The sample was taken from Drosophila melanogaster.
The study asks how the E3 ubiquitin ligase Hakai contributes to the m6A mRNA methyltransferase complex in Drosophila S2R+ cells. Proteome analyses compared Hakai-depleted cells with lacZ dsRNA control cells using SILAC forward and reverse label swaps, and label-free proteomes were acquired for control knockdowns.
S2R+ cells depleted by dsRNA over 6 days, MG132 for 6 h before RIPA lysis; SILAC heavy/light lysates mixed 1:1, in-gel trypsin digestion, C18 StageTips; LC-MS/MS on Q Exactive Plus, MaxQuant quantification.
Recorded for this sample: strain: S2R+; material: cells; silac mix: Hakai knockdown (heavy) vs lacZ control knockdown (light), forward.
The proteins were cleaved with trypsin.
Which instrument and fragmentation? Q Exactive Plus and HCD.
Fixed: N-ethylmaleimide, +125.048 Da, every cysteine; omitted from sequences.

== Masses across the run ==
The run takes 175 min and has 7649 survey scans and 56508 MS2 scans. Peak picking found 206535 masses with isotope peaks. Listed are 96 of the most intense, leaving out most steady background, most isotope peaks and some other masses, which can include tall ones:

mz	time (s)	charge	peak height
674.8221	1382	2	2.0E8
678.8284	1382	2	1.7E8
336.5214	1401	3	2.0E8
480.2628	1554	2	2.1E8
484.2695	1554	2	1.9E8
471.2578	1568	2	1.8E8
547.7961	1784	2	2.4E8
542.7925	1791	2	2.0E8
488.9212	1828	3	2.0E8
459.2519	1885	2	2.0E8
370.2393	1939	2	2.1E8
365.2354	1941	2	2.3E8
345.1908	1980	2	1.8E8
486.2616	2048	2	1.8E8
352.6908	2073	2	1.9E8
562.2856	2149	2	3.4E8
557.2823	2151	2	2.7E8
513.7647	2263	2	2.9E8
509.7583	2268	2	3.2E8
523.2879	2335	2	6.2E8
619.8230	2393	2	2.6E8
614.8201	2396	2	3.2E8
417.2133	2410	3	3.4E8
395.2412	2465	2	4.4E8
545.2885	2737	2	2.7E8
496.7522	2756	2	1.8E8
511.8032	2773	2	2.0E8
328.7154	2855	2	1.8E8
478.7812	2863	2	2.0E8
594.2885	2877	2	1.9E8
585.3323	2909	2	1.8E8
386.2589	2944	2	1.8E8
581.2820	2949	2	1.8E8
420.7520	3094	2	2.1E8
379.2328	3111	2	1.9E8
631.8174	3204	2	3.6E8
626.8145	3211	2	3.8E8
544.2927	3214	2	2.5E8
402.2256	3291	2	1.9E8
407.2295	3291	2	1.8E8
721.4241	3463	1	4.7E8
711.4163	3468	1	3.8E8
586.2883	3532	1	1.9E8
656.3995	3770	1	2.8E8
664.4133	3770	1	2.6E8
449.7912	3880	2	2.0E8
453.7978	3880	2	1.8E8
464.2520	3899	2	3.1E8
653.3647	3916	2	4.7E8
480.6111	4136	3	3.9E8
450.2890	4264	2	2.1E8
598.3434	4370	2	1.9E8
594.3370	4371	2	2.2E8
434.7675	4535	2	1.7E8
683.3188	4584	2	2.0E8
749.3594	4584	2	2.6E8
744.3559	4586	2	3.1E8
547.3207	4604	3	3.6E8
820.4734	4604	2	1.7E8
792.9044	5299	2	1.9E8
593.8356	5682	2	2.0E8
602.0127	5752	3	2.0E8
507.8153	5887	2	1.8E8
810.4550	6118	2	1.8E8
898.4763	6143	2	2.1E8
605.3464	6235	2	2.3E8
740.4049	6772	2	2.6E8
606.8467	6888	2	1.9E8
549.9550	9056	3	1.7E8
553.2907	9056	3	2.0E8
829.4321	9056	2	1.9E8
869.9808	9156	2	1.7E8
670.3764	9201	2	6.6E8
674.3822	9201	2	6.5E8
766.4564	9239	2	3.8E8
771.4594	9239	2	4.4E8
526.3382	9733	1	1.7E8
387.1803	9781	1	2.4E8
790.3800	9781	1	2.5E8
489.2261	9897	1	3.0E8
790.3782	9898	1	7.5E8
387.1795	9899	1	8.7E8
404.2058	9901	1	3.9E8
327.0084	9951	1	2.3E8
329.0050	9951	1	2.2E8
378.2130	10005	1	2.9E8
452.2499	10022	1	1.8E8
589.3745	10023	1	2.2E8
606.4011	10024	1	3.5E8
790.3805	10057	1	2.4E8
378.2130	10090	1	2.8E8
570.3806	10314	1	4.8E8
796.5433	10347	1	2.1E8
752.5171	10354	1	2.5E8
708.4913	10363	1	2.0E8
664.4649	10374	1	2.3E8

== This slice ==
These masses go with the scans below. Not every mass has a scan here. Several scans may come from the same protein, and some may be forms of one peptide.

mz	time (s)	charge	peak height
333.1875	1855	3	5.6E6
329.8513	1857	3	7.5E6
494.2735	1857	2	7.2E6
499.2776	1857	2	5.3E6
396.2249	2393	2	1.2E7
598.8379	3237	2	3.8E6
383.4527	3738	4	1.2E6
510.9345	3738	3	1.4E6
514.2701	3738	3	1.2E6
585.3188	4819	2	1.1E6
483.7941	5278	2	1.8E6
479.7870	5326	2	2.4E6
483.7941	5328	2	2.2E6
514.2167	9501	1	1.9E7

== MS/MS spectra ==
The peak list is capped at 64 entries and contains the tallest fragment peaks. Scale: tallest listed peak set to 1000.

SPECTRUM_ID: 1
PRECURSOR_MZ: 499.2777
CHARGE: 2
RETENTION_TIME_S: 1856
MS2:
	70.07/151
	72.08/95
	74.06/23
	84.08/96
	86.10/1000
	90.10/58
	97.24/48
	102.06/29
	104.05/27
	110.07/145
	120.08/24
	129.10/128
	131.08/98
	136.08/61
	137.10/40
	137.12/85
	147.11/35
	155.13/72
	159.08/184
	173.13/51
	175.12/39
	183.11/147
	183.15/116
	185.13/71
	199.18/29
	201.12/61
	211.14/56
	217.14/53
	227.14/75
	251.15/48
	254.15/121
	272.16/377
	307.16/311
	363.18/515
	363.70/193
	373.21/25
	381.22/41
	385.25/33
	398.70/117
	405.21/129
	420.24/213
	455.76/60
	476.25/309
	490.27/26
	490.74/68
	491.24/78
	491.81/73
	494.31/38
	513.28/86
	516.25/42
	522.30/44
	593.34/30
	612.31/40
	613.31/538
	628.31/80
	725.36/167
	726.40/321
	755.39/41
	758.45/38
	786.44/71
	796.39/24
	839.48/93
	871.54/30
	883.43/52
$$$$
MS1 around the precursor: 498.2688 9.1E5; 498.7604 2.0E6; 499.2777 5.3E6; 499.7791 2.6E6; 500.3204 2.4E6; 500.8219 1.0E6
Marked peaks:
* 86.10 = immonium L/I
* 110.07 = immonium H
* 131.08 = a2
* 136.08 = immonium Y
* 159.08 = b2
* 185.13 = y1
* 251.15 = internal-LH
* 254.15 = b3-18
* 272.16 = b3
* 307.16 = y5^2
* 363.70 = y6^2
* 385.25 = b4
* 405.21 = y3
* 420.24 = y7^2
* 455.76 = y8^2
* 476.25 = y4
* 490.27 = precursor-18^2
* 494.31 = a5
* 522.30 = b5
* 593.34 = b6
* 613.31 = y5
* 726.40 = y6
* 839.48 = y7
Peptide call: SAILHAGYR(+10) 99%
Source protein: tRNA (guanine(26)-N(2))-dimethyltransferase (Trm1, Q9VK89)

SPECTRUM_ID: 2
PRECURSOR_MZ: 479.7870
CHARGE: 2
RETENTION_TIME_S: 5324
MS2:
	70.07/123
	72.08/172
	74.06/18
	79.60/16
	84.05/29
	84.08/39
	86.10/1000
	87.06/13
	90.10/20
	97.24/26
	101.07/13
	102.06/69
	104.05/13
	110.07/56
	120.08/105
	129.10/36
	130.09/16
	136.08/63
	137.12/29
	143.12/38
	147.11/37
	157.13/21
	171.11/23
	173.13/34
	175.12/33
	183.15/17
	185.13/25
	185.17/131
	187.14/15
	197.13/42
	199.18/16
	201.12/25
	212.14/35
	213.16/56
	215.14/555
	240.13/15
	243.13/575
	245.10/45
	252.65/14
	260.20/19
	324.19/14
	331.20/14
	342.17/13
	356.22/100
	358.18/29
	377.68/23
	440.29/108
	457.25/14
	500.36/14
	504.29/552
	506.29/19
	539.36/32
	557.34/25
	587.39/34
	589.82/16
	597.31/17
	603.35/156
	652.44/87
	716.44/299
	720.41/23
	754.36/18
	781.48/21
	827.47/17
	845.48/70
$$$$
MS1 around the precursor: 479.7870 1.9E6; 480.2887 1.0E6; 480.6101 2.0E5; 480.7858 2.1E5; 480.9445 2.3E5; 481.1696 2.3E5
Marked peaks:
* 70.07 = immonium P
* 72.08 = immonium V
* 84.05 = immonium E-18
* 84.08 = immonium K-17
* 86.10 = immonium L/I
* 102.06 = immonium E
* 104.05 = immonium M
* 129.10 = y1-18
* 130.09 = y1-17
* 147.11 = y1
* 185.17 = internal-IV-28
* 197.13 = internal-VP
* 213.16 = internal-IV
* 215.14 = a2
* 243.13 = b2
* 245.10 = internal-PM(ox)
* 252.65 = y4^2
* 260.20 = y2
* 356.22 = b3
* 358.18 = internal-PM(ox)L
* 440.29 = y4-64
* 457.25 = internal-IVPM(ox)
* 504.29 = y4
* 539.36 = y5-64
* 603.35 = y5
* 652.44 = y6-64
* 716.44 = y6
* 781.48 = y7-64
* 827.47 = y7-18
* 845.48 = y7
Peptide call: LEIVPM(ox)LK 99%
Source protein: tRNA (guanine(26)-N(2))-dimethyltransferase (Trm1, Q9VK89)

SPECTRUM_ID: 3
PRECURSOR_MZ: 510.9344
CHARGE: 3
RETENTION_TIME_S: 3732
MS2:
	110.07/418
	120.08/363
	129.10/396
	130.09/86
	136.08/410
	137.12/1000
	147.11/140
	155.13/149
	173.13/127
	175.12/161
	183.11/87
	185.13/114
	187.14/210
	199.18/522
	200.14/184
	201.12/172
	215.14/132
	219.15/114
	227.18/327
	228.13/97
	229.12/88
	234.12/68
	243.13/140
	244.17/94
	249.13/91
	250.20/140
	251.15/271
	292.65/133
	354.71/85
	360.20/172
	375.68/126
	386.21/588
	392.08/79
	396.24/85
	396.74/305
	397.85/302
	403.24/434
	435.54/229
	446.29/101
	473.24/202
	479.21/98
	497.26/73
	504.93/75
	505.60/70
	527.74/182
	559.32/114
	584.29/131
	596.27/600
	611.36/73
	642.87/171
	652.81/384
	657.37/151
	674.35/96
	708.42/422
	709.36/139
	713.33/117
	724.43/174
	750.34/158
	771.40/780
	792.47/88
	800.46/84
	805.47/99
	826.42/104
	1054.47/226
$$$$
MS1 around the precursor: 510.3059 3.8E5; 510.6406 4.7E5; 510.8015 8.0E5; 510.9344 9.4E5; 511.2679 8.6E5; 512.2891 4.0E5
Marked peaks:
* 110.07 = immonium H
* 175.12 = y1
* 199.18 = a2
* 227.18 = b2
* 249.13 = y4^2
* 292.65 = y5^2
* 360.20 = y3
* 397.85 = y9^3
* 435.54 = y10^3
* 473.24 = y11^3
* 479.21 = internal-LHC
* 497.26 = y4
* 504.93 = precursor-18^3
* 527.74 = y8^2
* 584.29 = y5
* 596.27 = y9^2
* 652.81 = y10^2
* 709.36 = y11^2
* 713.33 = y6
* 826.42 = y7
* 1054.47 = y8
Peptide call: ILLHCIESHANR 99%
Source protein: tRNA (guanine(26)-N(2))-dimethyltransferase (Trm1, Q9VK89)
Probably co-isolated: NLAKPSLPPVTVHR (3+, m/z 510.31): b2 228.13, y5 611.36, y6 708.42, b7 724.43, y7 805.47

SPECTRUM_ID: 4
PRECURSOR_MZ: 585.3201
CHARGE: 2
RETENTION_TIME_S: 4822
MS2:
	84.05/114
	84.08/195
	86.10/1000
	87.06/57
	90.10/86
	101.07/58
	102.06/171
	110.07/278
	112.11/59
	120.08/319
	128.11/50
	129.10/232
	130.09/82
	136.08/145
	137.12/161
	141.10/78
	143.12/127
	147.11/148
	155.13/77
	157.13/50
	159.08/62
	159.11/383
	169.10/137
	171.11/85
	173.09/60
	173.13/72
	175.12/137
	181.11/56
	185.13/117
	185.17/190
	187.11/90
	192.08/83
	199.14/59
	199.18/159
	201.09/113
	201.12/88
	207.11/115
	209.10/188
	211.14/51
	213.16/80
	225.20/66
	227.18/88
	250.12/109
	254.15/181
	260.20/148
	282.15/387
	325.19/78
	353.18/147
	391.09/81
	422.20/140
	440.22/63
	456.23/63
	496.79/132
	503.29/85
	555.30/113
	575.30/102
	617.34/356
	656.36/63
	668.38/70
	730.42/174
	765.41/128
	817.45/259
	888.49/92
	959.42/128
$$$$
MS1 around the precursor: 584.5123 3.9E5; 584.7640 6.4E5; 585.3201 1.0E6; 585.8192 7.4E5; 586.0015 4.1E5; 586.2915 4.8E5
Marked peaks:
* 84.05 = a1
* 86.10 = immonium L/I
* 87.06 = immonium N
* 101.07 = immonium Q
* 175.12 = y1
* 254.15 = a3
* 282.15 = b3
* 325.19 = a4
* 353.18 = b4
* 422.20 = b5-18
* 440.22 = b5
* 503.29 = y4
* 617.34 = y5
* 730.42 = y6
* 817.45 = y7
* 888.49 = y8
Peptide call: (pyro)-QAVASINTNIR 99%
Source protein: tRNA (guanine(26)-N(2))-dimethyltransferase (Trm1, Q9VK89)

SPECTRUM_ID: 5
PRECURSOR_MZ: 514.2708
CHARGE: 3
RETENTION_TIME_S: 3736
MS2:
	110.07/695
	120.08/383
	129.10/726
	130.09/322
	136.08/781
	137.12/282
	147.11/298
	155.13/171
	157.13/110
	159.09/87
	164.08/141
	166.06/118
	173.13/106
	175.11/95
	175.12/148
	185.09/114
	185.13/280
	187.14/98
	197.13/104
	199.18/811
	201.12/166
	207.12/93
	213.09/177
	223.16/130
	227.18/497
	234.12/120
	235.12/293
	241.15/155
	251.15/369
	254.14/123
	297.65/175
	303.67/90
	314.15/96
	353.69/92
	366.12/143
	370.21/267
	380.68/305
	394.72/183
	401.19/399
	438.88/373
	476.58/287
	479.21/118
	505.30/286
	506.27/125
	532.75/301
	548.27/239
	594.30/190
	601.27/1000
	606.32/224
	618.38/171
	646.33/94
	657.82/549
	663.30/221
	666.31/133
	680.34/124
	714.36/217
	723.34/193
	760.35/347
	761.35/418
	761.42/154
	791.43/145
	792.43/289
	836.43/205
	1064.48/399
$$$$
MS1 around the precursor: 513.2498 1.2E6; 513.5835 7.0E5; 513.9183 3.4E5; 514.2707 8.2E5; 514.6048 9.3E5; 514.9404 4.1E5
Relative to scan 3, this peptide measures about 10.01 Da heavier. Shared peaks include scan 3's b2. Moved by the same mass, divided by the ion's charge: that scan's y1 to 185.13, y3 to 370.21, y4^2 to 254.14, y5 to 594.30, y5^2 to 297.65.
Marked peaks:
* 110.07 = immonium H
* 185.13 = y1
* 199.18 = a2
* 227.18 = b2
* 254.14 = y4^2
* 297.65 = y5^2
* 370.21 = y3
* 401.19 = y9^3
* 438.88 = y10^3
* 476.58 = y11^3
* 479.21 = internal-LHC
* 532.75 = y8^2
* 594.30 = y5
* 601.27 = y9^2
* 657.82 = y10^2
* 714.36 = y11^2
* 723.34 = y6
* 836.43 = y7
* 1064.48 = y8
Peptide call: ILLHCIESHANR(+10) 99%
Source protein: tRNA (guanine(26)-N(2))-dimethyltransferase (Trm1, Q9VK89)

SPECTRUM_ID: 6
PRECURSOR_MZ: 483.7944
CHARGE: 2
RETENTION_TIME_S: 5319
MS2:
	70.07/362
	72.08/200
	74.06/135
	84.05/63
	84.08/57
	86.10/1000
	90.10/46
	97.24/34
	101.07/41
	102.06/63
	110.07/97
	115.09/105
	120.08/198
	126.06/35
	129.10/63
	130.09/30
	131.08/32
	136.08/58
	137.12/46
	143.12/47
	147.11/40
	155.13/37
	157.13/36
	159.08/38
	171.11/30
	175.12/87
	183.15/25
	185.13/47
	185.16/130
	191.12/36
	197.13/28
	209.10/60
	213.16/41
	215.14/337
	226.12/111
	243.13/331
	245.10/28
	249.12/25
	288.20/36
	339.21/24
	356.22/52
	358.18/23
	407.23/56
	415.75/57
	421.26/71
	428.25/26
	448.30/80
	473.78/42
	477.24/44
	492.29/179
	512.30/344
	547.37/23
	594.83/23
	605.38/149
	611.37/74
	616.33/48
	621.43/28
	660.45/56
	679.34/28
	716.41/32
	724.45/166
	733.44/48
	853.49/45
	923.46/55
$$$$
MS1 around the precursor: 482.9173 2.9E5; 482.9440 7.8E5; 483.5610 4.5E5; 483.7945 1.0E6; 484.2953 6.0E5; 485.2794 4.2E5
Compared with scan 2, this peptide measures about 8.01 Da heavier. Recurring here: that scan's b2 and b3. Shifted by that mass: that scan's y1 to 155.13, y4 to 512.30, y5 to 611.37, y6 to 724.45, y7 to 853.49.
Marked peaks:
* 70.07 = immonium P
* 72.08 = immonium V
* 84.05 = immonium E-18
* 86.10 = immonium L/I
* 102.06 = immonium E
* 137.12 = y1-18
* 155.13 = y1
* 185.16 = internal-IV-28
* 197.13 = internal-VP
* 213.16 = internal-IV
* 215.14 = a2
* 243.13 = b2
* 245.10 = internal-PM(ox)
* 356.22 = b3
* 358.18 = internal-PM(ox)L
* 448.30 = y4-64
* 512.30 = y4
* 547.37 = y5-64
* 611.37 = y5
* 660.45 = y6-64
* 724.45 = y6
* 853.49 = y7
Peptide call: LEIVPM(ox)LK(+8) 99%
Source protein: tRNA (guanine(26)-N(2))-dimethyltransferase (Trm1, Q9VK89)

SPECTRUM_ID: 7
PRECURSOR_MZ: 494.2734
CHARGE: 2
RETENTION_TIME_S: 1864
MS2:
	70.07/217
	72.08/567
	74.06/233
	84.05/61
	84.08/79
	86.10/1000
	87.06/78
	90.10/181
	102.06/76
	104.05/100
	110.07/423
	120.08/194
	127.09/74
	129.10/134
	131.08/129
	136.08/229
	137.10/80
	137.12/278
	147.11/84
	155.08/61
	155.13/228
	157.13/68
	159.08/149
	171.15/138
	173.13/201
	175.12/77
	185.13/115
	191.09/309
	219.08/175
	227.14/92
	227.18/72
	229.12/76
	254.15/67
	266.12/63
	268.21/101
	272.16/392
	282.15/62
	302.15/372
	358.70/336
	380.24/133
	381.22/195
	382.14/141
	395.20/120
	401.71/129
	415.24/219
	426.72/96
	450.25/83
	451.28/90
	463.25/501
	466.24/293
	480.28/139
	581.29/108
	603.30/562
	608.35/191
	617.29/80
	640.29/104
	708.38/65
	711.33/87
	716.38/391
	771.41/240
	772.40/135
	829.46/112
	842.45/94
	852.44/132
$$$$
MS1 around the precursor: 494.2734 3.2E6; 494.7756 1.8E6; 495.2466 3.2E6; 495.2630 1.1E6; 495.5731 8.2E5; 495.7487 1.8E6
Against scan 1, this peptide measures about 10.01 Da lighter. Recurring here: scan 1's b2 and b3. Moved by the same mass, divided by the ion's charge: that scan's y1 to 175.12, y3 to 395.20, y4 to 466.24, y5 to 603.30, y5^2 to 302.15.
Marked peaks:
* 86.10 = immonium L/I
* 110.07 = immonium H
* 131.08 = a2
* 136.08 = immonium Y
* 157.13 = internal-AI-28
* 159.08 = b2
* 175.12 = y1
* 185.13 = internal-AI
* 227.18 = internal-IL
* 254.15 = b3-18
* 266.12 = internal-HAG
* 272.16 = b3
* 302.15 = y5^2
* 358.70 = y6^2
* 395.20 = y3
* 415.24 = y7^2
* 466.24 = y4
* 603.30 = y5
* 716.38 = y6
* 829.46 = y7
Peptide call: SAILHAGYR 99%
Source protein: tRNA (guanine(26)-N(2))-dimethyltransferase (Trm1, Q9VK89)

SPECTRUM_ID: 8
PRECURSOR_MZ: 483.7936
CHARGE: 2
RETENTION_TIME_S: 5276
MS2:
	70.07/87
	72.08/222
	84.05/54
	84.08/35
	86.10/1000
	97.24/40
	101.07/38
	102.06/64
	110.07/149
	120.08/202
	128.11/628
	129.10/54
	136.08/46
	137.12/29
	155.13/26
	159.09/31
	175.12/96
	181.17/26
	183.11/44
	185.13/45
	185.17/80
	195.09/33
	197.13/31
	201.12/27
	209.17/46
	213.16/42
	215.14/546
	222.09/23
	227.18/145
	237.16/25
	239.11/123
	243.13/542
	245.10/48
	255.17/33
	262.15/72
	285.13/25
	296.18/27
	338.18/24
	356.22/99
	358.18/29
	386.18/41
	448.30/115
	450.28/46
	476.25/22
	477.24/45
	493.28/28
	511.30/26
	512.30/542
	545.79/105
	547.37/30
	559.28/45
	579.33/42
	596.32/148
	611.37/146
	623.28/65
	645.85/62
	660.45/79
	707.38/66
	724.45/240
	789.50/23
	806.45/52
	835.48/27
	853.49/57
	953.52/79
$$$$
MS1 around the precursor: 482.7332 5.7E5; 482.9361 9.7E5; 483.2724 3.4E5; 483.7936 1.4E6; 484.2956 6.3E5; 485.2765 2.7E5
The same precursor as scan 6. The peaks in common include scan 6's b2, b3, y1, y4, y5, y6 and y7.
Marked peaks:
* 70.07 = immonium P
* 72.08 = immonium V
* 84.05 = immonium E-18
* 86.10 = immonium L/I
* 102.06 = immonium E
* 137.12 = y1-18
* 155.13 = y1
* 185.17 = internal-IV-28
* 197.13 = internal-VP
* 213.16 = internal-IV
* 215.14 = a2
* 243.13 = b2
* 245.10 = internal-PM(ox)
* 356.22 = b3
* 358.18 = internal-PM(ox)L
* 448.30 = y4-64
* 512.30 = y4
* 547.37 = y5-64
* 611.37 = y5
* 660.45 = y6-64
* 724.45 = y6
* 789.50 = y7-64
* 835.48 = y7-18
* 853.49 = y7
Peptide call: LEIVPM(ox)LK(+8) 99%
Source protein: tRNA (guanine(26)-N(2))-dimethyltransferase (Trm1, Q9VK89)

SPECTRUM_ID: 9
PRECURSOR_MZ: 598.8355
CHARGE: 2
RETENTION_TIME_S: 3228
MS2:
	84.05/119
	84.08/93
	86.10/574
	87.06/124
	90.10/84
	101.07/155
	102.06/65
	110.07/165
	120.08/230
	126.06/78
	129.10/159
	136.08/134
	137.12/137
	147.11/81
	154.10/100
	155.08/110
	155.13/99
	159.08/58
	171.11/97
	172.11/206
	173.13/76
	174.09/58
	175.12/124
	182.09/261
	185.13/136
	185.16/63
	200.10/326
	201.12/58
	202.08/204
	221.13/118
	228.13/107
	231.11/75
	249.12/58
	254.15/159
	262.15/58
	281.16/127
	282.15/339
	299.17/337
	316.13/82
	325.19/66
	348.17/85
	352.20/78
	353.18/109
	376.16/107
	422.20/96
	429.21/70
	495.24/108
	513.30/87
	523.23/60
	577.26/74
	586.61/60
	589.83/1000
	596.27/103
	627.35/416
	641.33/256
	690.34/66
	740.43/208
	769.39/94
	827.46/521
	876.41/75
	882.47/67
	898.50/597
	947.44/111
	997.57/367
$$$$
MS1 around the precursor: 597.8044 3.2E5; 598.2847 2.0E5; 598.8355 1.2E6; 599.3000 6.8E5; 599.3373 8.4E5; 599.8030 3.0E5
Marked peaks:
* 84.05 = immonium Q-17
* 86.10 = immonium L/I
* 87.06 = immonium N
* 101.07 = a1
* 159.08 = internal-AS
* 171.11 = internal-AV
* 172.11 = a2
* 173.13 = internal-SI-28
* 182.09 = b2-18
* 185.13 = y1
* 200.10 = b2
* 201.12 = internal-SI
* 228.13 = internal-IN
* 281.16 = b3-18
* 282.15 = b3-17
* 299.17 = b3
* 352.20 = b4-18
* 353.18 = b4-17
* 513.30 = y4
* 589.83 = precursor-18^2
* 627.35 = y5
* 740.43 = y6
* 827.46 = y7
* 898.50 = y8
* 997.57 = y9
Peptide call: QAVASINTNIR(+10) 99%
Source protein: tRNA (guanine(26)-N(2))-dimethyltransferase (Trm1, Q9VK89)

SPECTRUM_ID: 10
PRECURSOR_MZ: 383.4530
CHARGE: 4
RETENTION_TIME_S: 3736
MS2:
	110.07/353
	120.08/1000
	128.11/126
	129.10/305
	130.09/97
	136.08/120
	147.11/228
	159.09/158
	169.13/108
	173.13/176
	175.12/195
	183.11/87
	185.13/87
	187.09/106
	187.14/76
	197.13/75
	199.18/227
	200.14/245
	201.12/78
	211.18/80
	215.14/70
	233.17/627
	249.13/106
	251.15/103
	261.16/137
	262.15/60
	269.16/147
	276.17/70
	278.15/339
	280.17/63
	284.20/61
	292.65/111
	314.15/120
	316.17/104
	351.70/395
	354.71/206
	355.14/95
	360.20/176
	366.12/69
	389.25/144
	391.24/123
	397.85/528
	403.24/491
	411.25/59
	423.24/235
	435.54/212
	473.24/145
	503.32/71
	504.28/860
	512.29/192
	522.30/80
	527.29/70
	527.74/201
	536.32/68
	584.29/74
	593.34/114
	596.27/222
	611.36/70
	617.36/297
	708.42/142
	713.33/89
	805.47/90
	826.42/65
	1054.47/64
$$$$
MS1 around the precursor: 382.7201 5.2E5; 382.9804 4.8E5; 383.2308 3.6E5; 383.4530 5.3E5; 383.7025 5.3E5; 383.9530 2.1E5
The same neutral mass as scan 3, at another charge and at about the same time. Shared peaks include that scan's y6, y7, y8, y8^2, y9^2, y9^3, y10^3 and y11^3.
Marked peaks:
* 110.07 = immonium H
* 175.12 = y1
* 199.18 = a2
* 249.13 = y4^2
* 292.65 = y5^2
* 360.20 = y3
* 397.85 = y9^3
* 435.54 = y10^3
* 473.24 = y11^3
* 527.74 = y8^2
* 584.29 = y5
* 596.27 = y9^2
* 713.33 = y6
* 826.42 = y7
* 1054.47 = y8
Peptide call: ILLHCIESHANR 99%
Source protein: tRNA (guanine(26)-N(2))-dimethyltransferase (Trm1, Q9VK89)
Probably co-isolated: NLAKPSLPPVTVHR (4+, m/z 382.98): y3 411.25, y4 512.29, y5 611.36, y6 708.42, y7 805.47

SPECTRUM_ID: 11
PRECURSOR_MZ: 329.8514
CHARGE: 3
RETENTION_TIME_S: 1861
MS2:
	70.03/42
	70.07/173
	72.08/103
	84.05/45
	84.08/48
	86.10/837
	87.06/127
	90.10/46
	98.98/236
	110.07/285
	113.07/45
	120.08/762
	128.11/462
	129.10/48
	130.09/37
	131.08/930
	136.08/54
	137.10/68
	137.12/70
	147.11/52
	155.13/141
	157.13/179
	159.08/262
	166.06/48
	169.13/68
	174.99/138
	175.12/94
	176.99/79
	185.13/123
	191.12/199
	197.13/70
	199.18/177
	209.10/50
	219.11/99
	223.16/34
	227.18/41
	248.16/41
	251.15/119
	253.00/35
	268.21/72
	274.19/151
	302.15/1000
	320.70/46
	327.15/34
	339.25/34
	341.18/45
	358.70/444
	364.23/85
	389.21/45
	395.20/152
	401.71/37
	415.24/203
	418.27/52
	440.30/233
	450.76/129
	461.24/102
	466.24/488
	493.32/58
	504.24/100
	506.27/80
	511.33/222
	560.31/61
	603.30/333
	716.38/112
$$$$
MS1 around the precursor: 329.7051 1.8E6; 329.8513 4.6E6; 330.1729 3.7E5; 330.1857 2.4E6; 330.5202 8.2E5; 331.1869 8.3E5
The same neutral mass as scan 7, at another charge and at about the same time. Recurring here: scan 7's y1, y3, y4, y5, y5^2, y6, y6^2 and y7^2.
Marked peaks:
* 86.10 = immonium L/I
* 110.07 = immonium H
* 131.08 = a2
* 136.08 = immonium Y
* 157.13 = internal-AI-28
* 159.08 = b2
* 175.12 = y1
* 185.13 = internal-AI
* 199.18 = internal-IL-28
* 209.10 = internal-HA
* 223.16 = internal-LH-28
* 227.18 = internal-IL
* 251.15 = internal-LH
* 302.15 = y5^2
* 358.70 = y6^2
* 364.23 = internal-ILH
* 395.20 = y3
* 415.24 = y7^2
* 450.76 = y8^2
* 466.24 = y4
* 603.30 = y5
* 716.38 = y6
Peptide call: SAILHAGYR 99%
Source protein: tRNA (guanine(26)-N(2))-dimethyltransferase (Trm1, Q9VK89)

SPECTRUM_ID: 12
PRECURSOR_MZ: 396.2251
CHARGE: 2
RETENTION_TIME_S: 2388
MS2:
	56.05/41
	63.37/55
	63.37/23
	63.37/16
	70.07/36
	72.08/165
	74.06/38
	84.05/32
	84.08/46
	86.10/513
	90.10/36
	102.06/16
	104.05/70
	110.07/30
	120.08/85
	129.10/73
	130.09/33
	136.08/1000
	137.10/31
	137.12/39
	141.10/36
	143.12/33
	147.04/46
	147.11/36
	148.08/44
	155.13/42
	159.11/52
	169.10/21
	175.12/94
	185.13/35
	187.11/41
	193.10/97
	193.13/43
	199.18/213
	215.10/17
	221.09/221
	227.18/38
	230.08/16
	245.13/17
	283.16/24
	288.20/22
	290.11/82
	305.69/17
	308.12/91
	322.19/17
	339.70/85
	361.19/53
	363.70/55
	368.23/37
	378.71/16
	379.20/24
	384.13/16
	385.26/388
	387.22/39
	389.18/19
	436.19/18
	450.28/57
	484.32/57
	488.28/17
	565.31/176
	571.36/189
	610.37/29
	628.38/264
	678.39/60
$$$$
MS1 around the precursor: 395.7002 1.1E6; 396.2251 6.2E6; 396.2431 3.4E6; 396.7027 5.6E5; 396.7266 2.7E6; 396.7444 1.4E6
Marked peaks:
* 70.07 = immonium P
* 72.08 = immonium V
* 86.10 = immonium L/I
* 136.08 = immonium Y
* 159.11 = internal-SV-28
* 169.10 = internal-SV-18
* 175.12 = y1
* 187.11 = internal-SV
* 193.10 = a2
* 221.09 = b2
* 288.20 = y2
* 290.11 = b3-18
* 305.69 = y6-18^2
* 308.12 = b3
* 368.23 = y3-17
* 385.26 = y3
* 387.22 = precursor-18^2
* 389.18 = b4-18
* 484.32 = y4
* 571.36 = y5
* 610.37 = y6-18
* 628.38 = y6
Peptide call: YGSVPLR 99%
Source protein: tRNA (guanine(26)-N(2))-dimethyltransferase (Trm1, Q9VK89)

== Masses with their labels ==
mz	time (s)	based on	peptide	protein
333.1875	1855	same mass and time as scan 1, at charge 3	SAILHAGYR(+10)	Trm1
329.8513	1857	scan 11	SAILHAGYR	Trm1
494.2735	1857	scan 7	SAILHAGYR	Trm1
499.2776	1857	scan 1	SAILHAGYR(+10)	Trm1
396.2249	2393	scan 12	YGSVPLR	Trm1
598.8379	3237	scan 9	QAVASINTNIR(+10)	Trm1
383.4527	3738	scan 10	ILLHCIESHANR	Trm1
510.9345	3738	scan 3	ILLHCIESHANR	Trm1
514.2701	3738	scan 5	ILLHCIESHANR(+10)	Trm1
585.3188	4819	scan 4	(pyro)-QAVASINTNIR	Trm1
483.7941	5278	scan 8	LEIVPM(ox)LK(+8)	Trm1
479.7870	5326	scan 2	LEIVPM(ox)LK	Trm1
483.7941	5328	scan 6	LEIVPM(ox)LK(+8)	Trm1
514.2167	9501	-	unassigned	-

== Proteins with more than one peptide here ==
- Scans 1, 2, 3, 4, 5, 6, 7, 8, 9, 10, 11 and 12: 5 peptides of tRNA (guanine(26)-N(2))-dimethyltransferase (Trm1, Q9VK89). These scans cover residues 135-145, 224-230, 241-252, 409-416 and 419-427 of its 578 residues.